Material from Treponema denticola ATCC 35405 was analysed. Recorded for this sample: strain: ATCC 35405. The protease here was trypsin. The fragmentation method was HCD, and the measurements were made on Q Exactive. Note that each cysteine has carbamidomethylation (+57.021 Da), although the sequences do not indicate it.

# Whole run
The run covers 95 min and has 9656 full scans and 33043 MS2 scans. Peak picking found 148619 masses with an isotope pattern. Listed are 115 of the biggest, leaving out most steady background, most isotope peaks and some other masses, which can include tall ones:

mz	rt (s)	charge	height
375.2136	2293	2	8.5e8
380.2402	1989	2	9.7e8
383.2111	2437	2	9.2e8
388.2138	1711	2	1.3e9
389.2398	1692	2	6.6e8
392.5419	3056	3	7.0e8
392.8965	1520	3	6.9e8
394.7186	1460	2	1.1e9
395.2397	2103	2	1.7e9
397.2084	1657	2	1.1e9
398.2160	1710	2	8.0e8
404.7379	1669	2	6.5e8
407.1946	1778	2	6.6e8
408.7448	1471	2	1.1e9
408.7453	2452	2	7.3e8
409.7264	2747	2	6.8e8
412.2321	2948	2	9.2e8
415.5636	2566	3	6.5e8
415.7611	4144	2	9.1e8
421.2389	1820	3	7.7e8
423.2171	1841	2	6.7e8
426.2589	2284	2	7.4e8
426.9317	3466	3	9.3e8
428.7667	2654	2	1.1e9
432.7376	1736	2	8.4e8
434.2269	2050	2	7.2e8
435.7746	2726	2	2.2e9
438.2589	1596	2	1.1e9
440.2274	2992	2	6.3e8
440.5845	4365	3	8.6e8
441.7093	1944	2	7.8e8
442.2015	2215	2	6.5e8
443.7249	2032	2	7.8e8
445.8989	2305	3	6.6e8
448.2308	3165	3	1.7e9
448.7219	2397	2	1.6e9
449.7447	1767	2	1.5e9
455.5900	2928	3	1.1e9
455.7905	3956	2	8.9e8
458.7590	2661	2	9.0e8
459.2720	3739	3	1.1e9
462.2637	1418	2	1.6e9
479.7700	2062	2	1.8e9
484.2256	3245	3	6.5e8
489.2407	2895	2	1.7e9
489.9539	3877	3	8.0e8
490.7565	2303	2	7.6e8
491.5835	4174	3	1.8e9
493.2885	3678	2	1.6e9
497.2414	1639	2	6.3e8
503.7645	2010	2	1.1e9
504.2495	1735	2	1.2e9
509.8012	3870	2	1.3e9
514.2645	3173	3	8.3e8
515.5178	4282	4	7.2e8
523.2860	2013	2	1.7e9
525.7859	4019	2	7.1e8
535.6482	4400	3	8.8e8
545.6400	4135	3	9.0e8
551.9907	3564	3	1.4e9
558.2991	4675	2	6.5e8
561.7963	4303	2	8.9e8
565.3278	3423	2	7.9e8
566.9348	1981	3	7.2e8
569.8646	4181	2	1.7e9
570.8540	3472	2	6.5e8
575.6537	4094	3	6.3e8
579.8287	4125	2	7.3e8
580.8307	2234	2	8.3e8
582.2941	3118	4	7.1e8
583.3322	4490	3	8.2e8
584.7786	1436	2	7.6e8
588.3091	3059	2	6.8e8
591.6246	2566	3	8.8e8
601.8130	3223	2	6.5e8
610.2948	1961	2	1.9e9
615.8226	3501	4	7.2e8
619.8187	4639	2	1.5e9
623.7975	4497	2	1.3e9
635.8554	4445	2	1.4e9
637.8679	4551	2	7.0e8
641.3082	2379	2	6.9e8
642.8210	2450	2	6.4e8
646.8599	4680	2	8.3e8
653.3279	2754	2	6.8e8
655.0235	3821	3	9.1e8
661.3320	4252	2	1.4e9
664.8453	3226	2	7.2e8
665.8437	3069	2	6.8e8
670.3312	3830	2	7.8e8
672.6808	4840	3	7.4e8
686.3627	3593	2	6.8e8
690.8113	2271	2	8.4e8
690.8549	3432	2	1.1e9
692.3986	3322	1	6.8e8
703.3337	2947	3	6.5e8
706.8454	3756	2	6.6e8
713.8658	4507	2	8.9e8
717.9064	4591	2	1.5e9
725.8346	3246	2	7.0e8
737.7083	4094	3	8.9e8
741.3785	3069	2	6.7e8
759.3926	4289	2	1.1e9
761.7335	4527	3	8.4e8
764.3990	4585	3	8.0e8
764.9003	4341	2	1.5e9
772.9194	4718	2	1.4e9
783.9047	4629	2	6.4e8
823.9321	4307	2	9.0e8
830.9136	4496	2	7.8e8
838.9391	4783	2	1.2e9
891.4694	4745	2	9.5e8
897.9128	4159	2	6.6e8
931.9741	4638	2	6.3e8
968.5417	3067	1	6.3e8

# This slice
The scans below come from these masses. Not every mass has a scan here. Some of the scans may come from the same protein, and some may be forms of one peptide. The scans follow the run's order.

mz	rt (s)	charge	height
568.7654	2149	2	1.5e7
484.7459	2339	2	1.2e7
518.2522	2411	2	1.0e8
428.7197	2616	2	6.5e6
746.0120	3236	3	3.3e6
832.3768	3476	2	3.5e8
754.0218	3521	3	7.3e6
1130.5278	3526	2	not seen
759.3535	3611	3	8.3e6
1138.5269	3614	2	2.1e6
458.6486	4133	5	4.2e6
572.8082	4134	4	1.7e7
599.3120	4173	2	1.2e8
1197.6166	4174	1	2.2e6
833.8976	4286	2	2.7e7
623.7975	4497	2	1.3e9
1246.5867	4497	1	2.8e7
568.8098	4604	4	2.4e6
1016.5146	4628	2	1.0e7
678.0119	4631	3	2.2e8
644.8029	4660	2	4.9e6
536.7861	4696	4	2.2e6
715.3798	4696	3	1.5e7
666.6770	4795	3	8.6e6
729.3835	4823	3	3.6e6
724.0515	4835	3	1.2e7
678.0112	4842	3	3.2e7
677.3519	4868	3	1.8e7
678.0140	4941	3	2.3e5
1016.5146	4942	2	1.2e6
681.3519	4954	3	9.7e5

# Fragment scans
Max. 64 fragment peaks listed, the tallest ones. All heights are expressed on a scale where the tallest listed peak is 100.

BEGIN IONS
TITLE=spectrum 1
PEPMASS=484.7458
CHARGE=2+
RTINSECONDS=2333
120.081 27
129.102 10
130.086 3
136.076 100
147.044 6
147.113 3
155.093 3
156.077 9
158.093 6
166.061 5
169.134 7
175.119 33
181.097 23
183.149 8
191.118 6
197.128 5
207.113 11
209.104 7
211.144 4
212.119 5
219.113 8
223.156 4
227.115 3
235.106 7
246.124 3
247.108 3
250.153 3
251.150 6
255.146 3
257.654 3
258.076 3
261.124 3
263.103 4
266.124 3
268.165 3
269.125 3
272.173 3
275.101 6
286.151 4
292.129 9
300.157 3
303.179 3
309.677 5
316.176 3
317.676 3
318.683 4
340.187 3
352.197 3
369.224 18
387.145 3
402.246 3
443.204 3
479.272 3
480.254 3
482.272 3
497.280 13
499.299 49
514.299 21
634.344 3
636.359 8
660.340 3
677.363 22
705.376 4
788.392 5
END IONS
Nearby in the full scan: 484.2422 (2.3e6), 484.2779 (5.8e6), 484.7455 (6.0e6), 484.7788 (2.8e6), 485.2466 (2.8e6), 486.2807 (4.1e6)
Peak assignments: 136.076 immonium Y, 158.093 y(1)-NH3+, 175.119 y(1)+, 183.149 internal-PI-CO, 211.144 internal-PI, 257.654 y(4)++, 261.124 internal-YP, 275.101 b(2)-NH3+, 286.151 y(2)-H2O+, 292.129 b(2)+, 340.187 internal-PIE, 514.299 y(4)+, 660.340 y(5)-NH3+, 677.363 y(5)+, 788.392 y(6)-NH3+
Likeliest peptide: YQYPIER
Match confidence: 0.80
Other contenders: something else - 0.20

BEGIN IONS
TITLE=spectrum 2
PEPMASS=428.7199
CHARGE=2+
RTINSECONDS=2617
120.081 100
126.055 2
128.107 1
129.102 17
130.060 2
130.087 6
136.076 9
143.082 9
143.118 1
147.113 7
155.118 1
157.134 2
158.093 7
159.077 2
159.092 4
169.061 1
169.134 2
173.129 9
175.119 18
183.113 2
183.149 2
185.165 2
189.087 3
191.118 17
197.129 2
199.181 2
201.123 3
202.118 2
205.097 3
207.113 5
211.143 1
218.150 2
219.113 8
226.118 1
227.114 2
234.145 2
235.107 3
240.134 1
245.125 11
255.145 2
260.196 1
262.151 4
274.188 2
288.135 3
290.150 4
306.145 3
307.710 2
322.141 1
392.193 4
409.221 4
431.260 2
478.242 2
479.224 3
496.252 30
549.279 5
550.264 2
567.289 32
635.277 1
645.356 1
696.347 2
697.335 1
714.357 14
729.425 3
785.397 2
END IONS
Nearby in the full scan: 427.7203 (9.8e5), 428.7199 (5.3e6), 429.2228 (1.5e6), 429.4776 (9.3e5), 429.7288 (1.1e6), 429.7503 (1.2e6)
Peak assignments: 120.081 immonium F, 143.082 b(2)+, 158.093 y(1)-NH3+, 159.077 internal-AS, 175.119 y(1)+, 191.118 internal-AF-CO, 207.113 internal-SF-CO, 219.113 internal-AF, 235.107 internal-SF, 245.125 y(2)-NH3+, 262.151 y(2)+, 288.135 internal-FAS-H2O, 290.150 b(3)+, 306.145 internal-FAS, 322.141 internal-SFS, 392.193 y(3)-NH3+, 409.221 y(3)+, 478.242 y(4)-H2O+, 479.224 y(4)-NH3+, 496.252 y(4)+, 549.279 y(5)-H2O+, 550.264 y(5)-NH3+, 567.289 y(5)+, 696.347 y(6)-H2O+, 697.335 y(6)-NH3+, 714.357 y(6)+, 785.397 y(7)+
Likeliest peptide: AAFASFSR
Match confidence: 0.99

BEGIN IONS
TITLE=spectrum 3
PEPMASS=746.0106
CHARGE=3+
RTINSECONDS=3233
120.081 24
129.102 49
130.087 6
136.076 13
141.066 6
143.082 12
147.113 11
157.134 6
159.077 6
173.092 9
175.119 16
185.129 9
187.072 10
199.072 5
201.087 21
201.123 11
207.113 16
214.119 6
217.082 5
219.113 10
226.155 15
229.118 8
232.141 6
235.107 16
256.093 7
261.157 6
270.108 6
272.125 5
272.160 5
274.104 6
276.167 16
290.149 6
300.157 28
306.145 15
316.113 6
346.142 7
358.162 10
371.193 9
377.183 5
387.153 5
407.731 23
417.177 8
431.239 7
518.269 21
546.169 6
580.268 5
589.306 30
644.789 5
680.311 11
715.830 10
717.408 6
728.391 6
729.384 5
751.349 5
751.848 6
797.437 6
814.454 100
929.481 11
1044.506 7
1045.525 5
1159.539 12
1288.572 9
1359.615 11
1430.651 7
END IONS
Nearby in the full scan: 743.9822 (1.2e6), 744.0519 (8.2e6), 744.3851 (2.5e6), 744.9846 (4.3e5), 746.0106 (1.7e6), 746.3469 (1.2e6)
Peak assignments: 120.081 immonium F, 143.082 internal-AA, 157.134 internal-IA-CO, 159.077 a(2)+, 173.092 internal-AQ(+0.98)-CO, 175.119 y(1)+, 185.129 internal-IA, 187.072 b(2)+, 199.072 internal-Q(+0.98)S-H2O, 201.087 internal-AQ(+0.98), 201.123 internal-DI-CO, 207.113 internal-SF-CO, 214.119 internal-AAA, 217.082 internal-Q(+0.98)S, 219.113 internal-FA, 226.155 internal-PK, 229.118 internal-DI, 232.141 y(2)+, 235.107 internal-SF, 272.125 internal-AAE, 272.160 a(3)+, 290.149 internal-FAA, 300.157 b(3)+, 306.145 internal-SFA, 316.113 internal-AED, 371.193 b(4)+, 377.183 internal-SFAA, 387.153 internal-AAED, 407.731 y(9)++, 431.239 y(5)+, 518.269 y(6)+, 580.268 y(12)++, 589.306 y(7)+, 644.789 y(13)++, 680.311 y(14)++, 715.830 y(15)++, 717.408 y(8)+, 751.349 y(16)++, 751.848 y(16)++ isotope, 814.454 y(9)+, 929.481 y(10)+, 1044.506 y(11)+, 1159.539 y(12)+, 1288.572 y(13)+, 1359.615 y(14)+, 1430.651 y(15)+
Likeliest peptide: ADIAQ(+0.98)SFAAAEDDDPKASGAAGR picked at isotope +1
Match confidence: 0.80
Other contenders: ADIAQSFAAAEDDDPKASGAAGR picked at isotope +2 - 0.10
Deamidation and a 13C precursor both add about 1 Da.

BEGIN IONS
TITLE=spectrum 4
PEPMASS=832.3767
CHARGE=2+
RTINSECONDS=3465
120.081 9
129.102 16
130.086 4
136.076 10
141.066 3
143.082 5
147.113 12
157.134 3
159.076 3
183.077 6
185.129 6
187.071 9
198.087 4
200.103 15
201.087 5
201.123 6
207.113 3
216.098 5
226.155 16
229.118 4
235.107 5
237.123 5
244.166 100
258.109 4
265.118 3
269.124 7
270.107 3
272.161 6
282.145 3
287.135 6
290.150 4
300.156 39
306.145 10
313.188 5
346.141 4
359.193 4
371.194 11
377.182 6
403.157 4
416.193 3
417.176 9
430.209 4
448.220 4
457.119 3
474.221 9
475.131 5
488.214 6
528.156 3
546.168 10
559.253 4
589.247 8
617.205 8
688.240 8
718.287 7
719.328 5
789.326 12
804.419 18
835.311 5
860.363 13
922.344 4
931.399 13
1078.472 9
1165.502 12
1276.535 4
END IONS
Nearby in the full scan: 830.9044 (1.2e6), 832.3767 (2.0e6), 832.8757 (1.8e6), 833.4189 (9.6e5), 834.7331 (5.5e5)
Peak assignments: 120.081 immonium F, 129.102 y(1)-H2O+, 130.086 y(1)-NH3+, 143.082 internal-AA, 147.113 y(1)+, 157.134 internal-IA-CO, 159.076 a(2)+, 183.077 internal-AE-H2O, 185.129 internal-IA, 187.071 b(2)+, 198.087 internal-QS-H2O, 200.103 internal-AQ, 201.087 internal-AE, 201.123 internal-DI-CO, 207.113 internal-SF-CO, 216.098 internal-QS, 226.155 y(2)-H2O+, 229.118 internal-DI, 235.107 internal-SF, 244.166 y(2)+, 269.124 internal-AQS-H2O, 272.161 a(3)+, 282.145 b(3)-H2O+, 287.135 internal-AQS, 290.150 internal-FAA, 300.156 b(3)+, 306.145 internal-SFA, 313.188 internal-IAQ, 359.193 y(3)+, 371.194 b(4)+, 377.182 internal-SFAA, 474.221 y(4)+, 475.131 internal-EDDD, 589.247 y(5)+, 718.287 y(6)+, 789.326 y(7)+, 860.363 y(8)+, 931.399 y(9)+, 1078.472 y(10)+, 1165.502 y(11)+, 1276.535 y(12)-NH3+
Likeliest peptide: ADIAQSFAAAEDDDPK
Match confidence: 0.99

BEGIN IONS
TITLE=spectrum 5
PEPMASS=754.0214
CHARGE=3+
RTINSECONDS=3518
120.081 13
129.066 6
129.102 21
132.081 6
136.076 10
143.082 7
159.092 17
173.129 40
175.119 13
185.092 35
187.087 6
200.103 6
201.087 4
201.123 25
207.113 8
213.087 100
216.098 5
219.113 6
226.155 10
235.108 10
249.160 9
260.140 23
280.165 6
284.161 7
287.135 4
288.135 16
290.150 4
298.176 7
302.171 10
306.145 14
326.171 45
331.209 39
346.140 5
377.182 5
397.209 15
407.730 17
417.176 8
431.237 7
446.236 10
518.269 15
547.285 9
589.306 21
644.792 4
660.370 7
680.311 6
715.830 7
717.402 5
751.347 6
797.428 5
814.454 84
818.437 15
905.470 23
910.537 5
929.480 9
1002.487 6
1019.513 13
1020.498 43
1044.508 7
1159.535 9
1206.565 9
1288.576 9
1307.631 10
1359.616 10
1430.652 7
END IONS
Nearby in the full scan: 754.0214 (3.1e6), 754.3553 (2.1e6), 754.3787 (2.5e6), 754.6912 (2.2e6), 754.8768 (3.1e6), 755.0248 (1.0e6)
Peak assignments: 120.081 immonium F, 129.066 internal-GA, 143.082 internal-AA, 175.119 y(1)+, 185.092 a(2)+, 200.103 internal-AQ, 201.087 internal-AE, 207.113 internal-SF-CO, 213.087 b(2)+, 216.098 internal-QS, 219.113 internal-FA, 226.155 internal-PK, 235.108 internal-SF, 287.135 internal-AQS, 288.135 internal-SFA-H2O, 290.150 internal-FAA, 298.176 a(3)+, 306.145 internal-SFA, 326.171 b(3)+, 377.182 internal-SFAA, 397.209 b(4)+, 407.730 y(9)++, 431.237 y(5)+, 518.269 y(6)+, 589.306 y(7)+, 644.792 y(13)++, 680.311 y(14)++, 715.830 y(15)++, 717.402 y(8)+, 751.347 y(16)++, 797.428 y(9)-NH3+, 814.454 y(9)+, 929.480 y(10)+, 1044.508 y(11)+, 1159.535 y(12)+, 1288.576 y(13)+, 1359.616 y(14)+, 1430.652 y(15)+
Likeliest peptide: (+26.02)-ADIAQSFAAAEDDDPKASGAAGR
Match confidence: 0.90

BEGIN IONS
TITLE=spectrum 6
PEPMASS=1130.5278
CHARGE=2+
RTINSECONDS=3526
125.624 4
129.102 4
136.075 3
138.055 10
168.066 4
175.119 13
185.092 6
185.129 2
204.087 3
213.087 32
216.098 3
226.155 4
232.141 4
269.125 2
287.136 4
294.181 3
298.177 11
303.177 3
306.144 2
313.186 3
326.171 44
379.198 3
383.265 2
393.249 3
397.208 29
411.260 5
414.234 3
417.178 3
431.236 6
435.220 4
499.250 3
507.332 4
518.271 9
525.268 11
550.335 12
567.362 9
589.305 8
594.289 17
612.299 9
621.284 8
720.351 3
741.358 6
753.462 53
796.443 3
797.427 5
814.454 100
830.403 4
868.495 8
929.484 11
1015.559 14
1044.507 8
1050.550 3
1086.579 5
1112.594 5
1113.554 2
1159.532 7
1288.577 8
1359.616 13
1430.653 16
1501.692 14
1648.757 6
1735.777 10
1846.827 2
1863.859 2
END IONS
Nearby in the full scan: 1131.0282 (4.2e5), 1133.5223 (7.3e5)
The same neutral mass as scan 5, at another charge and at about the same time. Recurring here: scan 5's y(7)+, y(9)+, y(10)+, y(11)+, y(12)+, y(13)+, y(14)+ and y(15)+.
Peak assignments: 175.119 y(1)+, 185.092 a(2)+, 185.129 internal-IA, 213.087 b(2)+, 216.098 internal-QS, 226.155 internal-PK, 232.141 y(2)+, 269.125 internal-AQS-H2O, 287.136 internal-AQS, 298.177 a(3)+, 303.177 y(3)+, 306.144 internal-SFA, 313.186 internal-IAQ, 326.171 b(3)+, 379.198 b(4)-H2O+, 397.208 b(4)+, 431.236 y(5)+, 518.271 y(6)+, 525.268 b(5)+, 589.305 y(7)+, 594.289 b(6)-H2O+, 612.299 b(6)+, 741.358 b(7)-H2O+, 796.443 y(9)-H2O+, 797.427 y(9)-NH3+, 814.454 y(9)+, 830.403 b(8)+, 929.484 y(10)+, 1044.507 y(11)+, 1159.532 y(12)+, 1288.577 y(13)+, 1359.616 y(14)+, 1430.653 y(15)+, 1501.692 y(16)+, 1648.757 y(17)+, 1735.777 y(18)+, 1846.827 y(19)-NH3+, 1863.859 y(19)+
Likeliest peptide: (+26.02)-ADIAQSFAAAEDDDPKASGAAGR
Match confidence: 0.90

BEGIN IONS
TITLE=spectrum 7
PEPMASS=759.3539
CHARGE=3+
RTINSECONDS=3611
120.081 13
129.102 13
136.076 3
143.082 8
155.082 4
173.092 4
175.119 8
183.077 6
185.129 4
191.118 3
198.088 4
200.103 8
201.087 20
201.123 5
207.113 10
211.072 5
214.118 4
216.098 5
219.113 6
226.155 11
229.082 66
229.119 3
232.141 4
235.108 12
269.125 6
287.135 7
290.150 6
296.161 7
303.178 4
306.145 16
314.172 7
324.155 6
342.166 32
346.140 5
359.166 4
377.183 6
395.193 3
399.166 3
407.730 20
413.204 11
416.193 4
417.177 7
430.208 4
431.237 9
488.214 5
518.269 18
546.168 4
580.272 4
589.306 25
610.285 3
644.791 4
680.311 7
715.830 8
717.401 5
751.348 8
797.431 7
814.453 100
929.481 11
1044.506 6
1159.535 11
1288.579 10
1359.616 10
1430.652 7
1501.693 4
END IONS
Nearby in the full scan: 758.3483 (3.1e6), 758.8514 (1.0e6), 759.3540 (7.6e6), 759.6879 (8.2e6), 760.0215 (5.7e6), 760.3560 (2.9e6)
Relative to scan 5, this peptide measures about 16.00 Da heavier. Recurring here: that scan's y(12)+, y(13)+, y(13)++, y(14)+, y(14)++, y(15)+, y(15)++ and y(16)++. Moved by the same mass: scan 5's b(2)+ to 229.082, b(3)+ to 342.166, b(4)+ to 413.204.
Peak assignments: 120.081 immonium F, 143.082 internal-AA, 175.119 y(1)+, 185.129 internal-IA, 191.118 internal-FA-CO, 198.088 internal-QS-H2O, 200.103 internal-AQ, 201.087 a(2)+, 201.123 internal-DI-CO, 207.113 internal-SF-CO, 211.072 b(2)-H2O+, 214.118 internal-AAA, 216.098 internal-QS, 219.113 internal-FA, 226.155 internal-PK, 229.082 b(2)+, 229.119 internal-DI, 232.141 y(2)+, 235.108 internal-SF, 269.125 internal-AQS-H2O, 287.135 internal-AQS, 290.150 internal-FAA, 303.178 y(3)+, 306.145 internal-SFA, 314.172 a(3)+, 324.155 b(3)-H2O+, 342.166 b(3)+, 377.183 internal-SFAA, 395.193 b(4)-H2O+, 407.730 y(9)++, 413.204 b(4)+, 431.237 y(5)+, 518.269 y(6)+, 580.272 y(12)++, 589.306 y(7)+, 610.285 b(6)-H2O+, 644.791 y(13)++, 680.311 y(14)++, 715.830 y(15)++, 717.401 y(8)+, 751.348 y(16)++, 797.431 y(9)-NH3+, 814.453 y(9)+, 929.481 y(10)+, 1044.506 y(11)+, 1159.535 y(12)+, 1288.579 y(13)+, 1359.616 y(14)+, 1430.652 y(15)+, 1501.693 y(16)+
Likeliest peptide: (+42.01)-ADIAQSFAAAEDDDPKASGAAGR
Match confidence: 0.85
Other contenders: something else - 0.15

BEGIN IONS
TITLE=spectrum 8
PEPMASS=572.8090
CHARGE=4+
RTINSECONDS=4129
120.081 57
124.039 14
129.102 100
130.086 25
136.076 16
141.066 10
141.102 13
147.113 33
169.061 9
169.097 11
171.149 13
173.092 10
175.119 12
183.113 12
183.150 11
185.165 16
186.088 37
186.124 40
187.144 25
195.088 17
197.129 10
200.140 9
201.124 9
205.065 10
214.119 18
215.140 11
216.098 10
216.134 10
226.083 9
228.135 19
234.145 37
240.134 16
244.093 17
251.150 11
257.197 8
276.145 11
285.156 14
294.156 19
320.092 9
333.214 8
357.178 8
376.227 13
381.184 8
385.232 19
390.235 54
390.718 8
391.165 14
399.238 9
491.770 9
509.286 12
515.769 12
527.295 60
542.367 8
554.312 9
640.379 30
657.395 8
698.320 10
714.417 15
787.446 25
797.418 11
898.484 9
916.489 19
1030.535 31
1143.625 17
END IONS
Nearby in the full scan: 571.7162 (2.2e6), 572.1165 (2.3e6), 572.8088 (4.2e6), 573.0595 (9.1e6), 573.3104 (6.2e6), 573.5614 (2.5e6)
Peak assignments: 120.081 immonium F, 129.102 b(2)++, 130.086 y(1)-NH3+, 147.113 y(1)+, 173.092 internal-AT, 186.088 internal-AN, 186.124 internal-NV-CO, 187.144 internal-TL-CO, 195.088 internal-HG, 197.129 internal-TL-H2O, 200.140 internal-KA, 205.065 internal-GM(+15.99), 214.119 internal-NV, 215.140 internal-TL, 216.098 internal-NE-CO, 216.134 y(2)-H2O+, 226.083 internal-NE-H2O, 228.135 internal-LN, 234.145 y(2)+, 244.093 internal-NE, 251.150 internal-LH, 257.197 b(2)+, 285.156 internal-ANV, 294.156 internal-HGV, 320.092 internal-DGM(+15.99), 333.214 y(3)+, 357.178 internal-LNE, 390.235 y(4)+, 391.165 internal-NEF, 509.286 y(5)-H2O+, 515.769 y(9)++, 527.295 y(5)+, 542.367 b(5)+, 640.379 y(6)+, 657.395 b(6)+, 714.417 b(7)+, 787.446 y(7)+, 898.484 y(8)-H2O+, 916.489 y(8)+, 1030.535 y(9)+, 1143.625 y(10)+
Likeliest peptide: KKATLDGM(+15.99)ANVLNEFLHGVSK
Match confidence: 0.99

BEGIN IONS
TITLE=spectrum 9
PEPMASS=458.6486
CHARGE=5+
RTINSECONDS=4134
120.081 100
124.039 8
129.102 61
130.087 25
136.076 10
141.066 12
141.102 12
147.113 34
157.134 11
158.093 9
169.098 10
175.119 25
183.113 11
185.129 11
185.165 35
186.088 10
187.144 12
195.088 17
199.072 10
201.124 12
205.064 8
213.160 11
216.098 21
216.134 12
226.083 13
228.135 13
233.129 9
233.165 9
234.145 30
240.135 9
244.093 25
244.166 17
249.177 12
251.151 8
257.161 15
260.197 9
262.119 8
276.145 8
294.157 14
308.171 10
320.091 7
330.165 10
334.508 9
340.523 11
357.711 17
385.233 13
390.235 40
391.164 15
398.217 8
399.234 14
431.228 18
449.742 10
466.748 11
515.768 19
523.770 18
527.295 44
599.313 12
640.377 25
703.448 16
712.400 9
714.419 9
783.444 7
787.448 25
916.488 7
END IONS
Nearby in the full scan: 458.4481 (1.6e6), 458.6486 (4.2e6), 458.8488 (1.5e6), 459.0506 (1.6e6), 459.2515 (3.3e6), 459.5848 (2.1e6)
Peak assignments: 120.081 immonium F, 129.102 b(2)++, 130.087 y(1)-NH3+, 147.113 y(1)+, 158.093 internal-AN-CO, 185.165 internal-VL-CO, 186.088 internal-AN, 195.088 internal-HG, 205.064 internal-GM(+15.99), 213.160 internal-VL, 216.098 internal-NE-CO, 216.134 y(2)-H2O+, 226.083 internal-NE-H2O, 228.135 internal-LN, 234.145 y(2)+, 244.093 internal-NE, 251.151 internal-LH, 294.157 internal-HGV, 308.171 internal-LHG, 320.091 internal-DGM(+15.99), 330.165 internal-TLD, 357.711 b(7)++, 390.235 y(4)+, 391.164 internal-NEF, 398.217 internal-FLH, 431.228 b(8)++, 449.742 y(8)-H2O++, 466.748 b(9)++, 515.768 y(9)++, 523.770 b(10)++, 527.295 y(5)+, 640.377 y(6)+, 714.419 b(7)+, 787.448 y(7)+, 916.488 y(8)+
Likeliest peptide: KKATLDGM(+15.99)ANVLNEFLHGVSK picked at isotope +1
Match confidence: 0.99

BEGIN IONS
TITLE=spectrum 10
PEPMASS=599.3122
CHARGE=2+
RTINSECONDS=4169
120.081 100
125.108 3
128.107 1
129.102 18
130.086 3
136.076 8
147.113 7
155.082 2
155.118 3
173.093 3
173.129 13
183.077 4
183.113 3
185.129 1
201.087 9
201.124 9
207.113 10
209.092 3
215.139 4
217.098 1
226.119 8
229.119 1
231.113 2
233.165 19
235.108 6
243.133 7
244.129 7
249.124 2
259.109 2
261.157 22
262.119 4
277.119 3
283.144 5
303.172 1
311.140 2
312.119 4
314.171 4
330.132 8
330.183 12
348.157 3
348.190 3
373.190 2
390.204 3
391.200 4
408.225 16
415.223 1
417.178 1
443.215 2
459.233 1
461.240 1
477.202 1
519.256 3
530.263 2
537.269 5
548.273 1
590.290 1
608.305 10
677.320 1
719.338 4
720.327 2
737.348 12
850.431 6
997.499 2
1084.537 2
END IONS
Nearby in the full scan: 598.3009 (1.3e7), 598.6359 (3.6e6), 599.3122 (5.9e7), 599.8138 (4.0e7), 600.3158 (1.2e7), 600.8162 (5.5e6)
Peak assignments: 120.081 immonium F, 129.102 y(1)-H2O+, 130.086 y(1)-NH3+, 147.113 y(1)+, 173.093 internal-EA-CO, 173.129 a(2)+, 183.077 internal-EA-H2O, 183.113 b(2)-H2O+, 201.087 internal-EA, 201.124 b(2)+, 207.113 internal-SF-CO, 215.139 internal-IE-CO, 217.098 internal-SF-H2O, 235.108 internal-SF, 243.133 internal-IE, 244.129 y(2)-NH3+, 249.124 internal-EF-CO, 259.109 internal-EF-H2O, 261.157 y(2)+, 262.119 internal-FN, 277.119 internal-EF, 312.119 internal-EAE-H2O, 314.171 internal-IEA, 330.132 internal-EAE, 330.183 b(3)-H2O+, 348.157 internal-AEF, 348.190 b(3)+, 390.204 internal-FIE, 391.200 y(3)-NH3+, 408.225 y(3)+, 443.215 internal-IEAE, 461.240 internal-FIEA, 477.202 internal-EAEF, 519.256 y(4)-H2O+, 537.269 y(4)+, 590.290 y(5)-H2O+, 608.305 y(5)+, 719.338 y(6)-H2O+, 720.327 y(6)-NH3+, 737.348 y(6)+, 850.431 y(7)+, 997.499 y(8)+, 1084.537 y(9)+
Likeliest peptide: LSFIEAEFNK
Match confidence: 0.99

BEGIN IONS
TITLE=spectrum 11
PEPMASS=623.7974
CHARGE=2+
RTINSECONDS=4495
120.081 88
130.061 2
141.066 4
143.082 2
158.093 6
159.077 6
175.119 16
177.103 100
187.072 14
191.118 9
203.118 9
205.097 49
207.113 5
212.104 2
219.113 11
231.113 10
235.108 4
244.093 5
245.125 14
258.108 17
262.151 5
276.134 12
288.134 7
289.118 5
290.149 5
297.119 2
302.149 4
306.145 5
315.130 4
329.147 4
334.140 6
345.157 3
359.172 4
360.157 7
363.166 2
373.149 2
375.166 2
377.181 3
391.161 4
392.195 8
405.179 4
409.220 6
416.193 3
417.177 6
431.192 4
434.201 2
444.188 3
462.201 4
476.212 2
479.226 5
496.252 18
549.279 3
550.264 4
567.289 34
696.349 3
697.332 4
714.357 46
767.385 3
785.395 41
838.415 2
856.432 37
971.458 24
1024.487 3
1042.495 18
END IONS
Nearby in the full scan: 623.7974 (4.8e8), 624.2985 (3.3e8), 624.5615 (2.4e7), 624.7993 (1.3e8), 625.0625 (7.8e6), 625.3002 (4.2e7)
Against scan 2, this peptide measures about 390.16 Da heavier. Shared peaks include that scan's y(1)+, y(2)+, y(3)+, y(4)+, y(5)+, y(6)+ and y(7)+.
Peak assignments: 120.081 immonium F, 141.066 internal-AS-H2O, 143.082 internal-AA, 158.093 y(1)-NH3+, 159.077 internal-AS, 175.119 y(1)+, 177.103 a(2)+, 187.072 internal-AD, 191.118 internal-FA-CO, 205.097 b(2)+, 207.113 internal-SF-CO, 219.113 internal-FA, 235.108 internal-SF, 245.125 y(2)-NH3+, 258.108 internal-ADA, 262.151 y(2)+, 276.134 b(3)+, 288.134 internal-FAS-H2O, 290.149 internal-AAF, 306.145 internal-FAS, 329.147 internal-ADAA, 334.140 internal-FAD, 363.166 a(4)+, 373.149 b(4)-H2O+, 377.181 internal-AFAS, 391.161 b(4)+, 392.195 y(3)-NH3+, 405.179 internal-FADA, 409.220 y(3)+, 434.201 a(5)+, 444.188 b(5)-H2O+, 462.201 b(5)+, 479.226 y(4)-NH3+, 496.252 y(4)+, 549.279 y(5)-H2O+, 550.264 y(5)-NH3+, 567.289 y(5)+, 696.349 y(6)-H2O+, 697.332 y(6)-NH3+, 714.357 y(6)+, 767.385 y(7)-H2O+, 785.395 y(7)+, 838.415 y(8)-H2O+, 856.432 y(8)+, 971.458 y(9)+, 1024.487 y(10)-H2O+, 1042.495 y(10)+
Likeliest peptide: GFADAAFASFSR
Match confidence: 0.99

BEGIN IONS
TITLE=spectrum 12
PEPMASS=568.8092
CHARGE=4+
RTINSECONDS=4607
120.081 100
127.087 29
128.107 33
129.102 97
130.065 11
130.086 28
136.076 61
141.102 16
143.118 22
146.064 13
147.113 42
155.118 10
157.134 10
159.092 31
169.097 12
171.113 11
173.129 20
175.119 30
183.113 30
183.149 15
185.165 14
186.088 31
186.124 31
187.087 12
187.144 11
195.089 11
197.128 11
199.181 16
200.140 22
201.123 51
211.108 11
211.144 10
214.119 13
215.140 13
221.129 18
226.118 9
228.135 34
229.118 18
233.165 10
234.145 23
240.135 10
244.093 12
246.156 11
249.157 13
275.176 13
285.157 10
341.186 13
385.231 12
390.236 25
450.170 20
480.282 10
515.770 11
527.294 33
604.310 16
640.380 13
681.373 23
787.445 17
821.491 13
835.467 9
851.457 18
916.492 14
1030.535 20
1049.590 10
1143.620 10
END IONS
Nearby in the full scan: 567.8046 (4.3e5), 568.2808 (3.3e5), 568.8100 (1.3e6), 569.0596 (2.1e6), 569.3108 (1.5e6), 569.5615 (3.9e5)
Compared with scan 8, this peptide measures about 16.00 Da lighter. Recurring here: scan 8's b(2)++, y(1)+, y(2)+, y(4)+, y(5)+, y(6)+, y(7)+ and y(10)+.
Peak assignments: 120.081 immonium F, 129.102 b(2)++, 130.086 y(1)-NH3+, 147.113 y(1)+, 234.145 y(2)+, 285.157 internal-ANV, 390.236 y(4)+, 515.770 b(10)++, 527.294 y(5)+, 640.380 y(6)+, 787.445 y(7)+, 916.492 b(9)+, 1030.535 b(10)+, 1143.620 y(10)+
Likeliest peptide: KKATLDGMANVLNEFLHGVSK
Match confidence: 0.99

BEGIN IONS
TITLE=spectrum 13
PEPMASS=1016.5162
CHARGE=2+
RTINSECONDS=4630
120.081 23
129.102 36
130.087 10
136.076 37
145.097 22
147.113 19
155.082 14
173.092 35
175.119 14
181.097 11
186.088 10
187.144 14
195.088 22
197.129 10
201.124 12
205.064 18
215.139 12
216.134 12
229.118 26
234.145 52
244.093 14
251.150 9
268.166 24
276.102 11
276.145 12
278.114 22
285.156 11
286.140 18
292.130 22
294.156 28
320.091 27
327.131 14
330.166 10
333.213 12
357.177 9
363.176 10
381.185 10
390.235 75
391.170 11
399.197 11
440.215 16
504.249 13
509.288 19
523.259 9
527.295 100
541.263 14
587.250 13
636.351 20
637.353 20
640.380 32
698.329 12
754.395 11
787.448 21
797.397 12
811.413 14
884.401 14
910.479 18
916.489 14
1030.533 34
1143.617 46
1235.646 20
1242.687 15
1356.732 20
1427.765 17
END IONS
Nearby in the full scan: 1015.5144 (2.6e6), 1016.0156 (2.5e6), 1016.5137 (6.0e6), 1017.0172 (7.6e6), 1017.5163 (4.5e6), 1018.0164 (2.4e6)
Compared with scan 8, this peptide measures about 256.19 Da lighter. Recurring here: scan 8's y(3)+, y(4)+, y(5)+, y(6)+, y(7)+, y(8)+, y(9)+ and y(10)+.
Peak assignments: 120.081 immonium F, 129.102 y(1)-H2O+, 130.087 y(1)-NH3+, 145.097 a(2)+, 147.113 y(1)+, 155.082 b(2)-H2O+, 173.092 b(2)+, 186.088 internal-AN, 187.144 internal-TL-CO, 195.088 internal-HG, 197.129 internal-TL-H2O, 201.124 internal-LD-CO, 205.064 internal-GM(+15.99), 215.139 internal-TL, 216.134 y(2)-H2O+, 229.118 internal-LD, 234.145 y(2)+, 244.093 internal-NE, 251.150 internal-LH, 268.166 b(3)-H2O+, 276.102 internal-GM(+15.99)A, 285.156 internal-ANV, 286.140 internal-LDG, 294.156 internal-HGV, 320.091 internal-DGM(+15.99), 330.166 internal-TLD, 333.213 y(3)+, 357.177 internal-LNE, 390.235 y(4)+, 440.215 b(5)-H2O+, 504.249 internal-LNEF, 509.288 y(5)-H2O+, 527.295 y(5)+, 541.263 b(6)-CH4SO+, 587.250 b(6)-H2O+, 640.380 y(6)+, 787.448 y(7)+, 916.489 y(8)+, 1030.533 y(9)+, 1143.617 y(10)+, 1242.687 y(11)+, 1356.732 y(12)+, 1427.765 y(13)+
Likeliest peptide: ATLDGM(+15.99)ANVLNEFLHGVSK
Match confidence: 0.99

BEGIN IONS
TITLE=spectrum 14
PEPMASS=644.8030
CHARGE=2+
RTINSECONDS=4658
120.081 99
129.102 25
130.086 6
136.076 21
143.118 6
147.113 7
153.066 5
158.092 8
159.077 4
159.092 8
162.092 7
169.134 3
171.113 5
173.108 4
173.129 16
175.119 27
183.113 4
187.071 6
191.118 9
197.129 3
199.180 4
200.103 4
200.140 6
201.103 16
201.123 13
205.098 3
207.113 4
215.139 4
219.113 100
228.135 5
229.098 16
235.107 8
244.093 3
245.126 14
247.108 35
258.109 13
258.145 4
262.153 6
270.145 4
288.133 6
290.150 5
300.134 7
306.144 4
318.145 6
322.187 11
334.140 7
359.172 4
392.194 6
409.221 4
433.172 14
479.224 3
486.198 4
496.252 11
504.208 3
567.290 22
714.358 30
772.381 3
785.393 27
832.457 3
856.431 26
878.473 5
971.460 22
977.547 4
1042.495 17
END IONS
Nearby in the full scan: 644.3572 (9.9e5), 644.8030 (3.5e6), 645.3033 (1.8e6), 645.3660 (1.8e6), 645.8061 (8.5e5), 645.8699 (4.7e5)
Compared with scan 11, this peptide measures about 42.01 Da heavier. Recurring here: scan 11's y(3)+, y(4)+, y(5)+, y(6)+, y(7)+, y(8)+, y(9)+ and y(10)+. Shifted by that mass: that scan's b(2)+ to 247.108, b(3)+ to 318.145, b(4)+ to 433.172, b(5)+ to 504.208.
Peak assignments: 120.081 immonium F, 158.092 y(1)-NH3+, 159.077 internal-AS, 175.119 y(1)+, 187.071 internal-AD, 207.113 internal-SF-CO, 219.113 a(2)+, 229.098 b(2)-H2O+, 235.107 internal-SF, 245.126 y(2)-NH3+, 247.108 b(2)+, 258.109 internal-ADA, 262.153 y(2)+, 288.133 internal-FAS-H2O, 290.150 a(3)+, 300.134 b(3)-H2O+, 306.144 internal-FAS, 318.145 b(3)+, 334.140 internal-FAD, 392.194 y(3)-NH3+, 409.221 y(3)+, 433.172 b(4)+, 479.224 y(4)-NH3+, 486.198 b(5)-H2O+, 496.252 y(4)+, 504.208 b(5)+, 567.290 y(5)+, 714.358 y(6)+, 785.393 y(7)+, 856.431 y(8)+, 971.460 y(9)+, 1042.495 y(10)+
Likeliest peptide: (+42.01)-GFADAAFASFSR
Match confidence: 0.75
Other contenders: something else - 0.25

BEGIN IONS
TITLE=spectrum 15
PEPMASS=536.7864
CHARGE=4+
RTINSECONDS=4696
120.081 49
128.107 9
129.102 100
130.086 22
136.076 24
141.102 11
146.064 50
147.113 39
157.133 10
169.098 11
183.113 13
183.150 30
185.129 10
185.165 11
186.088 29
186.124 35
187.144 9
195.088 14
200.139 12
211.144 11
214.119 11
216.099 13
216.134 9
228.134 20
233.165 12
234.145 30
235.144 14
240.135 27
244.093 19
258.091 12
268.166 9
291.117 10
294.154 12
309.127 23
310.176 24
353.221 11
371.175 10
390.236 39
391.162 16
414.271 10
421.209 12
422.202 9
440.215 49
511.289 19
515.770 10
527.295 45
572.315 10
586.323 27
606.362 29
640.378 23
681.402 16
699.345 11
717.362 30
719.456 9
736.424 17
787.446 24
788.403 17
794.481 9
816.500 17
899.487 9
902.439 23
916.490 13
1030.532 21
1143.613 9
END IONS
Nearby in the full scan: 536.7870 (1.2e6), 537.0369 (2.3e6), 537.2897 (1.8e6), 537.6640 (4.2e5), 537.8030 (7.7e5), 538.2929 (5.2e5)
Compared with scan 12, this peptide measures about 128.09 Da lighter. Shared peaks include scan 12's y(1)+, y(2)+, y(4)+, y(5)+, y(6)+, y(7)+ and y(10)+. Moved by the same mass: scan 12's b(9)+ to 788.403 (b(8)+ here), b(10)+ to 902.439 (b(9)+ here).
Peak assignments: 120.081 immonium F, 129.102 y(1)-H2O+, 130.086 y(1)-NH3+, 147.113 y(1)+, 183.113 b(2)-NH3+, 200.139 b(2)+, 216.134 y(2)-H2O+, 234.145 y(2)+, 294.154 internal-HGV, 390.236 y(4)+, 391.162 internal-NEF, 414.271 b(4)+, 511.289 b(5)-H2O+, 515.770 y(9)++, 527.295 y(5)+, 572.315 y(10)++, 586.323 b(6)+, 640.378 y(6)+, 699.345 b(7)-H2O+, 717.362 b(7)+, 787.446 y(7)+, 788.403 b(8)+, 902.439 b(9)+, 916.490 y(8)+, 1030.532 y(9)+, 1143.613 y(10)+
Likeliest peptide: KATLDGMANVLNEFLHGVSK
Match confidence: 0.99

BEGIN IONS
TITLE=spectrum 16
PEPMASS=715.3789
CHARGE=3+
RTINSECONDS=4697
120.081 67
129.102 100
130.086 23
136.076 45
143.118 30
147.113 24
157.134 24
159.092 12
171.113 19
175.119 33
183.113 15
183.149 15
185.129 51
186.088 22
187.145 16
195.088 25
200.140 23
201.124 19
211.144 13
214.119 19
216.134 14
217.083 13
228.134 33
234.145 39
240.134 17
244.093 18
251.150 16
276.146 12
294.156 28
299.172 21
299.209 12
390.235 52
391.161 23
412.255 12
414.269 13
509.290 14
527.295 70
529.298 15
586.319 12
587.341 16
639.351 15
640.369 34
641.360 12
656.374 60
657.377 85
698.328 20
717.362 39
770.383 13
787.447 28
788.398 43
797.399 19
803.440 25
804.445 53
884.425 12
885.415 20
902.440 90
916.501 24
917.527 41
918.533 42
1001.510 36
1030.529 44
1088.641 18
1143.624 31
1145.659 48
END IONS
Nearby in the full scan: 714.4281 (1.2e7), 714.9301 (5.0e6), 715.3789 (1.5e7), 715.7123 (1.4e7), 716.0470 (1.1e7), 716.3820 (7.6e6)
The same neutral mass as scan 15, at another charge and at about the same time. The peaks in common include that scan's b(9)+, y(1)+, y(2)+, y(4)+, y(5)+, y(7)+, y(9)+ and y(10)+.
Peak assignments: 120.081 immonium F, 129.102 y(1)-H2O+, 130.086 y(1)-NH3+, 147.113 y(1)+, 183.113 b(2)-NH3+, 186.088 internal-AN, 195.088 internal-HG, 200.140 b(2)+, 214.119 internal-NV, 216.134 y(2)-H2O+, 228.134 internal-LN, 234.145 y(2)+, 244.093 internal-NE, 251.150 internal-LH, 294.156 internal-HGV, 390.235 y(4)+, 391.161 internal-NEF, 414.269 b(4)+, 527.295 y(5)+, 529.298 b(5)+, 586.319 b(6)+, 717.362 b(7)+, 770.383 b(8)-H2O+, 787.447 y(7)+, 788.398 b(8)+, 884.425 b(9)-H2O+, 885.415 b(9)-NH3+, 902.440 b(9)+, 1001.510 b(10)+, 1030.529 y(9)+, 1143.624 y(10)+
Likeliest peptide: KATLDGMANVLNEFLHGVSK
Match confidence: 0.99

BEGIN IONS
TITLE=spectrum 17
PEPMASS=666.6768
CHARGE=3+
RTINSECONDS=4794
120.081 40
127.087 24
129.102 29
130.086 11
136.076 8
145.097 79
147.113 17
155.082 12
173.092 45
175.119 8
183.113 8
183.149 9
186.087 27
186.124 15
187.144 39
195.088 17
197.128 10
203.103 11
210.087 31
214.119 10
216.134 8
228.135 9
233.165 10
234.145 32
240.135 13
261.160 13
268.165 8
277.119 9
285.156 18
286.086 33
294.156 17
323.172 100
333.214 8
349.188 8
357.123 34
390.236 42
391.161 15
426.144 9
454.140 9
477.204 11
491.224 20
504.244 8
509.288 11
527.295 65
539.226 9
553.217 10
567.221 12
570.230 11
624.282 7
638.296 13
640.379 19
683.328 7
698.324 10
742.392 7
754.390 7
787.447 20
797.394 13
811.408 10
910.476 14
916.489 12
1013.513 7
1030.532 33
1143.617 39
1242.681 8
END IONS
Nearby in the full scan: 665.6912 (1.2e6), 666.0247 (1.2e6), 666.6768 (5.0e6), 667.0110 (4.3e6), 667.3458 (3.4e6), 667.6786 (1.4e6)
Against scan 13, the neutral mass is about 34.01 Da lighter. Shared peaks include that scan's y(4)+, y(5)+, y(6)+, y(7)+, y(8)+, y(9)+, y(10)+ and y(11)+.
Peak assignments: 120.081 immonium F, 129.102 y(1)-H2O+, 130.086 y(1)-NH3+, 145.097 a(2)+, 147.113 y(1)+, 155.082 b(2)-H2O+, 173.092 b(2)+, 186.087 internal-AN, 186.124 internal-NV-CO, 195.088 internal-HG, 214.119 internal-NV, 216.134 y(2)-H2O+, 228.135 internal-LN, 233.165 internal-FL-CO, 234.145 y(2)+, 261.160 internal-FL, 268.165 b(3)-H2O+, 277.119 internal-EF, 285.156 internal-ANV, 286.086 internal-D(-18.01)GM, 294.156 internal-HGV, 333.214 y(3)+, 357.123 internal-D(-18.01)GMA, 390.236 y(4)+, 391.161 internal-NEF, 504.244 internal-LNEF, 509.288 y(5)-H2O+, 527.295 y(5)+, 624.282 b(7)-H2O+, 640.379 y(6)+, 787.447 y(7)+, 916.489 y(8)+, 1013.513 y(9)-NH3+, 1030.532 y(9)+, 1143.617 y(10)+, 1242.681 y(11)+
Likeliest peptide: ATLD(-18.01)GMANVLNEFLHGVSK
Match confidence: 0.80
Other contenders: something else - 0.20

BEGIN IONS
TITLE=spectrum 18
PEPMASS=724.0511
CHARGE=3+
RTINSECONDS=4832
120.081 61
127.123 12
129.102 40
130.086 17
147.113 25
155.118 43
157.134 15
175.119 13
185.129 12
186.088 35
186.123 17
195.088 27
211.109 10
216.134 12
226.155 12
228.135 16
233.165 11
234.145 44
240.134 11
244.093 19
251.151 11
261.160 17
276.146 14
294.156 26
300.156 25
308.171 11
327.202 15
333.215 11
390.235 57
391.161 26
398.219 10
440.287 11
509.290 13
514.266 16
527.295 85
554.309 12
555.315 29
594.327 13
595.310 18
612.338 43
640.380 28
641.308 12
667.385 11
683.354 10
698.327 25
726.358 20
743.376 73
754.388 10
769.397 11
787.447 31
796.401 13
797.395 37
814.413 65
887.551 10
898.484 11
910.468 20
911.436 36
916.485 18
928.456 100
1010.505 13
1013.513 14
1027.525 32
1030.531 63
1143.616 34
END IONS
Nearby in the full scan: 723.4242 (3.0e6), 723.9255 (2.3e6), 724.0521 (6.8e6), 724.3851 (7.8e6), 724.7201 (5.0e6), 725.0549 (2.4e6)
Against scan 15, this peptide measures about 26.01 Da heavier. Shared peaks include scan 15's y(2)+, y(4)+, y(5)+, y(6)+, y(7)+, y(8)+, y(9)+ and y(10)+. Shifted by that mass: scan 15's b(2)+ to 226.155, b(4)+ to 440.287, b(6)+ to 612.338, b(7)+ to 743.376, b(8)+ to 814.413.
Peak assignments: 120.081 immonium F, 127.123 a(1)+, 129.102 y(1)-H2O+, 130.086 y(1)-NH3+, 147.113 y(1)+, 155.118 b(1)+, 186.088 internal-AN, 195.088 internal-HG, 216.134 y(2)-H2O+, 226.155 b(2)+, 228.135 internal-LN, 233.165 internal-FL-CO, 234.145 y(2)+, 244.093 internal-NE, 251.151 internal-LH, 261.160 internal-FL, 294.156 internal-HGV, 308.171 internal-LHG, 327.202 b(3)+, 333.215 y(3)+, 390.235 y(4)+, 391.161 internal-NEF, 398.219 internal-FLH, 440.287 b(4)+, 514.266 b(10)++, 527.295 y(5)+, 555.315 b(5)+, 594.327 b(6)-H2O+, 595.310 b(6)-NH3+, 612.338 b(6)+, 640.380 y(6)+, 743.376 b(7)+, 787.447 y(7)+, 796.401 b(8)-H2O+, 814.413 b(8)+, 898.484 y(8)-H2O+, 910.468 b(17)-H2O++, 911.436 b(9)-NH3+, 916.485 y(8)+, 928.456 b(9)+, 1010.505 b(10)-NH3+, 1013.513 y(9)-NH3+, 1027.525 b(10)+, 1030.531 y(9)+, 1143.616 y(10)+
Likeliest peptide: (+26.02)-KATLDGMANVLNEFLHGVSK
Match confidence: 0.90

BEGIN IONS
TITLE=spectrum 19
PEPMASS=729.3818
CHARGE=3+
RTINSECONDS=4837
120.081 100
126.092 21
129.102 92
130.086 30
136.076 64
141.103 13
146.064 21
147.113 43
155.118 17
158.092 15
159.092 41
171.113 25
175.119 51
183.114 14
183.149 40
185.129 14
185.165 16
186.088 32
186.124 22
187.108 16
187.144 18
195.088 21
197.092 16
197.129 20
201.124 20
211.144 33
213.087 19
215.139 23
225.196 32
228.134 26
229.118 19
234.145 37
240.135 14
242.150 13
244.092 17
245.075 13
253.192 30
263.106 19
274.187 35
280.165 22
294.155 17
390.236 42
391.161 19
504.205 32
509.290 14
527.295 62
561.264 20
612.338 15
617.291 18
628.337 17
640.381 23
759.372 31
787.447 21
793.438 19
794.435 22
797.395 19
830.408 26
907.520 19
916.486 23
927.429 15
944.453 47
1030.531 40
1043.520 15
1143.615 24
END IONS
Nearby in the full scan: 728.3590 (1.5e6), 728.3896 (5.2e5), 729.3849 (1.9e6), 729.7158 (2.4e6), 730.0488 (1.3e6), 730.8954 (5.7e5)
Against scan 15, this peptide measures about 42.01 Da heavier. The peaks in common include that scan's y(2)+, y(4)+, y(5)+, y(6)+, y(7)+, y(8)+, y(9)+ and y(10)+. Moved by the same mass: that scan's b(2)+ to 242.150, b(6)+ to 628.337, b(7)+ to 759.372, b(8)+ to 830.408, b(9)+ to 944.453.
Peak assignments: 120.081 immonium F, 129.102 y(1)-H2O+, 130.086 y(1)-NH3+, 147.113 y(1)+, 171.113 b(1)+, 187.108 y(4)-NH3++, 234.145 y(2)+, 242.150 b(2)+, 294.155 internal-HGV, 390.236 y(4)+, 391.161 internal-NEF, 527.295 y(5)+, 628.337 b(6)+, 640.381 y(6)+, 759.372 b(7)+, 787.447 y(7)+, 830.408 b(8)+, 916.486 y(8)+, 927.429 b(9)-NH3+, 944.453 b(9)+, 1030.531 y(9)+, 1043.520 b(10)+, 1143.615 y(10)+
Likeliest peptide: (+42.01)-KATLDGMANVLNEFLHGVSK
Match confidence: 0.80
Other contenders: something else - 0.20

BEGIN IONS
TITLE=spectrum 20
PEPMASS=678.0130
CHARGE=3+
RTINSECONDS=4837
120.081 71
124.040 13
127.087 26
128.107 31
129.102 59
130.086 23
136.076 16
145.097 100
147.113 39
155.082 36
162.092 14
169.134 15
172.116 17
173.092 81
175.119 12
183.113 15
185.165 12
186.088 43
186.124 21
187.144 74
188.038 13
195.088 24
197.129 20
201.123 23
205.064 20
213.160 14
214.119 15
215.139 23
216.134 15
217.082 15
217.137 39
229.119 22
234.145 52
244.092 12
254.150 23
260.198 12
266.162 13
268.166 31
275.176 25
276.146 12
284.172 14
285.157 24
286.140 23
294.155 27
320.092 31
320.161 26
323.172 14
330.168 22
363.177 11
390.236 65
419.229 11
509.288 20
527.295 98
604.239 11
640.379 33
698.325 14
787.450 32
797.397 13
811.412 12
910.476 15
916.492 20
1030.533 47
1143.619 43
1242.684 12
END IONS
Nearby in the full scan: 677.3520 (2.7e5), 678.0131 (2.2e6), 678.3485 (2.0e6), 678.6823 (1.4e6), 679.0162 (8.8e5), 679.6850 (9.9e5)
Same neutral mass as scan 13, at another charge, but 3 min later. Recurring here: that scan's y(4)+, y(5)+, y(6)+, y(7)+, y(8)+, y(9)+, y(10)+ and y(11)+.
Peak assignments: 120.081 immonium F, 129.102 y(1)-H2O+, 130.086 y(1)-NH3+, 145.097 a(2)+, 147.113 y(1)+, 155.082 b(2)-H2O+, 173.092 b(2)+, 185.165 internal-VL-CO, 186.088 internal-AN, 186.124 internal-NV-CO, 187.144 internal-TL-CO, 195.088 internal-HG, 197.129 internal-TL-H2O, 201.123 internal-LD-CO, 205.064 internal-GM(+15.99), 213.160 internal-VL, 214.119 internal-NV, 215.139 internal-TL, 216.134 y(2)-H2O+, 229.119 internal-LD, 234.145 y(2)+, 244.092 internal-NE, 268.166 b(3)-H2O+, 285.157 internal-ANV, 286.140 internal-LDG, 294.155 internal-HGV, 320.092 internal-DGM(+15.99), 330.168 internal-TLD, 390.236 y(4)+, 509.288 y(5)-H2O+, 527.295 y(5)+, 640.379 y(6)+, 787.450 y(7)+, 916.492 y(8)+, 1030.533 y(9)+, 1143.619 y(10)+, 1242.684 y(11)+
Likeliest peptide: ATLDGM(+15.99)ANVLNEFLHGVSK
Match confidence: 0.99

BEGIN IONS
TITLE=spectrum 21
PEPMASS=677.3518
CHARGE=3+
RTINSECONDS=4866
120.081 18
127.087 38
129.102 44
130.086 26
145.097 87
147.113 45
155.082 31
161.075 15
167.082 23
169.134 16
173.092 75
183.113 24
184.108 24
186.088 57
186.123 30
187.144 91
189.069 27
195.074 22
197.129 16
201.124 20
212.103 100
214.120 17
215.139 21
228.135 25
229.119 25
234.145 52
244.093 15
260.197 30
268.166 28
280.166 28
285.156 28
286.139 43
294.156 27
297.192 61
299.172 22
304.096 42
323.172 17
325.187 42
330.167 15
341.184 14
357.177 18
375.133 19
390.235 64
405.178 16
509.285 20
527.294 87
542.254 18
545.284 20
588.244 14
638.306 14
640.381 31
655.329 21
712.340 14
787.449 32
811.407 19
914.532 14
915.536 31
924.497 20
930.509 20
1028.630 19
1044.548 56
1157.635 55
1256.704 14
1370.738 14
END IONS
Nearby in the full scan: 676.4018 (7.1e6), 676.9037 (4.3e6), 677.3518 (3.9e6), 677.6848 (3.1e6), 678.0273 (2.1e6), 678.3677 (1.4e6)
Compared with scan 20, the neutral mass is about 1.98 Da lighter. The peaks in common include that scan's b(2)+, y(1)+, y(2)+, y(4)+, y(5)+, y(6)+ and y(7)+.
Peak assignments: 120.081 immonium F, 129.102 y(1)-H2O+, 130.086 y(1)-NH3+, 145.097 a(2)+, 147.113 y(1)+, 155.082 b(2)-H2O+, 173.092 b(2)+, 234.145 y(2)+, 268.166 b(3)-H2O+, 285.156 internal-ANV, 286.139 internal-LDG, 294.156 internal-HGV, 304.096 internal-DGM, 330.167 internal-TLD, 375.133 internal-DGMA, 390.235 y(4)+, 405.178 internal-NE(+14.02)F, 509.285 y(5)-H2O+, 527.294 y(5)+, 640.381 y(6)+, 787.449 y(7)+, 930.509 y(8)+, 1044.548 y(9)+, 1157.635 y(10)+, 1256.704 y(11)+, 1370.738 y(12)+
Likeliest peptide: ATLDGMANVLNE(+14.02)FLHGVSK
Match confidence: 0.90

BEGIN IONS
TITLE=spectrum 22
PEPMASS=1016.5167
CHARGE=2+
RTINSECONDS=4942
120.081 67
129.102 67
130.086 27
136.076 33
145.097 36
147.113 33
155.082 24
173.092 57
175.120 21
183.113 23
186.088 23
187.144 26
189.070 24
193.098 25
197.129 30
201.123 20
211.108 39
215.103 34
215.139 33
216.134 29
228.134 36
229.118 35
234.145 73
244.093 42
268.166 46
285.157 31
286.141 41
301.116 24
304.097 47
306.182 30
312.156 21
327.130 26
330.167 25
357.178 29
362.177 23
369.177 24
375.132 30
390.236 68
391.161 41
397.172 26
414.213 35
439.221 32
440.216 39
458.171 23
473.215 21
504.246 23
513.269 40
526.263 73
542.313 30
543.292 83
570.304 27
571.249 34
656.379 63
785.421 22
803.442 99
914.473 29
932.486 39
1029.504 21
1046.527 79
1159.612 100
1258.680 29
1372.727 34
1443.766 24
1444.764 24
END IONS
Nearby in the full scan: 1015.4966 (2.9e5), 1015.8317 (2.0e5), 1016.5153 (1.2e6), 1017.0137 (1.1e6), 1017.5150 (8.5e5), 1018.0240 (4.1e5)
Same precursor as scan 13, but 5 min later. A modification may sit on another residue here, which would move the fragments between the two sites. The peaks in common include scan 13's b(2)+, y(1)+, y(2)+ and y(4)+.
Peak assignments: 120.081 immonium F, 129.102 y(1)-H2O+, 130.086 y(1)-NH3+, 145.097 a(2)+, 147.113 y(1)+, 155.082 b(2)-H2O+, 173.092 b(2)+, 186.088 internal-AN, 187.144 internal-TL-CO, 189.070 internal-GM, 197.129 internal-TL-H2O, 201.123 internal-LD-CO, 215.139 internal-TL, 216.134 y(2)-H2O+, 228.134 internal-LN, 229.118 internal-LD, 234.145 y(2)+, 244.093 internal-NE, 268.166 b(3)-H2O+, 285.157 internal-ANV, 286.141 internal-LDG, 304.097 internal-DGM, 312.156 internal-TLD-H2O, 330.167 internal-TLD, 357.178 internal-LNE, 375.132 internal-DGMA, 390.236 y(4)+, 391.161 internal-NEF, 414.213 internal-FLH(+15.99), 440.216 b(5)-H2O+, 504.246 internal-LNEF, 526.263 y(5)-NH3+, 543.292 y(5)+, 656.379 y(6)+, 803.442 y(7)+, 914.473 y(8)-H2O+, 932.486 y(8)+, 1029.504 y(9)-NH3+, 1046.527 y(9)+, 1159.612 y(10)+, 1258.680 y(11)+, 1372.727 y(12)+, 1443.766 y(13)+, 1444.764 y(13)+ isotope
Likeliest peptide: ATLDGMANVLNEFLH(+15.99)GVSK
Match confidence: 0.90

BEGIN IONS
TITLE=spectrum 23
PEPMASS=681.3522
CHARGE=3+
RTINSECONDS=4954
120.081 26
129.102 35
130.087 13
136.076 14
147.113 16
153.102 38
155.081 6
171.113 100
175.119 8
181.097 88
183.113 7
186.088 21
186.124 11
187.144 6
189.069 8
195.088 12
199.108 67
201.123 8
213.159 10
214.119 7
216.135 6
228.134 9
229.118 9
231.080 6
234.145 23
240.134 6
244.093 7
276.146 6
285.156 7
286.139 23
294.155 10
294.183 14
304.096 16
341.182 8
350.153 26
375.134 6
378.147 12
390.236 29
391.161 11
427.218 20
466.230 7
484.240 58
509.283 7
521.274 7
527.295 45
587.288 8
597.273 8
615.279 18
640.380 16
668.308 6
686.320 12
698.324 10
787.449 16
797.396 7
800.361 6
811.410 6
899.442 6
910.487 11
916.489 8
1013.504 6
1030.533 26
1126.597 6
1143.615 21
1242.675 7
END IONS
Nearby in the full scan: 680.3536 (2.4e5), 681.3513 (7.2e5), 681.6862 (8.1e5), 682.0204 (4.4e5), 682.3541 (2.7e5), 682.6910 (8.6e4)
Against scan 18, the neutral mass is about 128.10 Da lighter. Recurring here: that scan's y(2)+, y(4)+, y(5)+, y(6)+, y(7)+, y(8)+, y(9)+ and y(10)+. Shifted by that mass: that scan's b(3)+ to 199.108 (b(2)+ here), b(5)+ to 427.218 (b(4)+ here), b(6)+ to 484.240 (b(5)+ here), b(7)+ to 615.279 (b(6)+ here), b(8)+ to 686.320 (b(7)+ here).
Peak assignments: 120.081 immonium F, 129.102 y(1)-H2O+, 130.087 y(1)-NH3+, 147.113 y(1)+, 171.113 a(2)+, 181.097 b(2)-H2O+, 186.088 internal-AN, 186.124 internal-NV-CO, 189.069 internal-GM, 195.088 internal-HG, 199.108 b(2)+, 201.123 internal-LD-CO, 213.159 internal-VL, 214.119 internal-NV, 216.135 y(2)-H2O+, 228.134 internal-LN, 229.118 internal-LD, 234.145 y(2)+, 244.093 internal-NE, 285.156 internal-ANV, 286.139 internal-LDG, 294.155 internal-HGV, 294.183 b(3)-H2O+, 304.096 internal-DGM, 375.134 internal-DGMA, 390.236 y(4)+, 391.161 internal-NEF, 427.218 b(4)+, 466.230 b(5)-H2O+, 484.240 b(5)+, 509.283 y(5)-H2O+, 527.295 y(5)+, 587.288 a(6)+, 597.273 b(6)-H2O+, 615.279 b(6)+, 640.380 y(6)+, 668.308 b(7)-H2O+, 686.320 b(7)+, 787.449 y(7)+, 800.361 b(8)+, 916.489 y(8)+, 1013.504 y(9)-NH3+, 1030.533 y(9)+, 1126.597 y(10)-NH3+, 1143.615 y(10)+, 1242.675 y(11)+
Likeliest peptide: (+26.02)-ATLDGMANVLNEFLHGVSK
Match confidence: 0.90

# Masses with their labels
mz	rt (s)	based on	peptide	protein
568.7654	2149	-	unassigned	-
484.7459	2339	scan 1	YQYPIER (uncertain)	cfpA, if the peptide is right
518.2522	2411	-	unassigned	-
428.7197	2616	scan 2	AAFASFSR	cfpA
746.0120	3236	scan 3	ADIAQ(+0.98)SFAAAEDDDPKASGAAGR picked at isotope +1 (uncertain)	cfpA
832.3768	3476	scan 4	ADIAQSFAAAEDDDPK	cfpA
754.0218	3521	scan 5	(+26.02)-ADIAQSFAAAEDDDPKASGAAGR	cfpA
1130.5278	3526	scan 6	(+26.02)-ADIAQSFAAAEDDDPKASGAAGR	cfpA
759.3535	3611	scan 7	(+42.01)-ADIAQSFAAAEDDDPKASGAAGR	cfpA
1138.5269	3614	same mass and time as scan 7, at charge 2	(+42.01)-ADIAQSFAAAEDDDPKASGAAGR	cfpA
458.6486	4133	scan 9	KKATLDGM(+15.99)ANVLNEFLHGVSK picked at isotope +1	cfpA
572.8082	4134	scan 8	KKATLDGM(+15.99)ANVLNEFLHGVSK	cfpA
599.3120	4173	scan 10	LSFIEAEFNK	cfpA
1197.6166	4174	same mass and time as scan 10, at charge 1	LSFIEAEFNK	cfpA
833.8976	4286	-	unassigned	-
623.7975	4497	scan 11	GFADAAFASFSR	cfpA
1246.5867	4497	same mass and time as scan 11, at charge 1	GFADAAFASFSR	cfpA
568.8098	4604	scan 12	KKATLDGMANVLNEFLHGVSK	cfpA
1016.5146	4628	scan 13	ATLDGM(+15.99)ANVLNEFLHGVSK	cfpA
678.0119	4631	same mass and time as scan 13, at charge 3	ATLDGM(+15.99)ANVLNEFLHGVSK	cfpA
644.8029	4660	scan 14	(+42.01)-GFADAAFASFSR (uncertain)	cfpA, if the peptide is right
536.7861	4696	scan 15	KATLDGMANVLNEFLHGVSK	cfpA
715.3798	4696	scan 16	KATLDGMANVLNEFLHGVSK	cfpA
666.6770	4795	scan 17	ATLD(-18.01)GMANVLNEFLHGVSK (uncertain)	cfpA, if the peptide is right
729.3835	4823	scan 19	(+42.01)-KATLDGMANVLNEFLHGVSK (uncertain)	cfpA, if the peptide is right
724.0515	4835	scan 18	(+26.02)-KATLDGMANVLNEFLHGVSK	cfpA
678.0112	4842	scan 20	ATLDGM(+15.99)ANVLNEFLHGVSK	cfpA
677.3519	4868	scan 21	ATLDGMANVLNE(+14.02)FLHGVSK	cfpA
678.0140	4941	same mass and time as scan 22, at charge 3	ATLDGMANVLNEFLH(+15.99)GVSK	cfpA
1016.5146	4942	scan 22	ATLDGMANVLNEFLH(+15.99)GVSK	cfpA
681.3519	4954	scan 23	(+26.02)-ATLDGMANVLNEFLHGVSK	cfpA

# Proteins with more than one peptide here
- Scans 2, 3, 4, 5, 6, 7, 8, 9, 10, 11, 12, 13, 15, 16, 18, 20, 21, 22 and 23: 8 peptides of Cytoplasmic filament protein A (cfpA, Q73PF7). These scans cover residues 527-536, 562-594 and 601-623 of its 682 residues. Scans 1, 14, 17 and 19 may belong here too.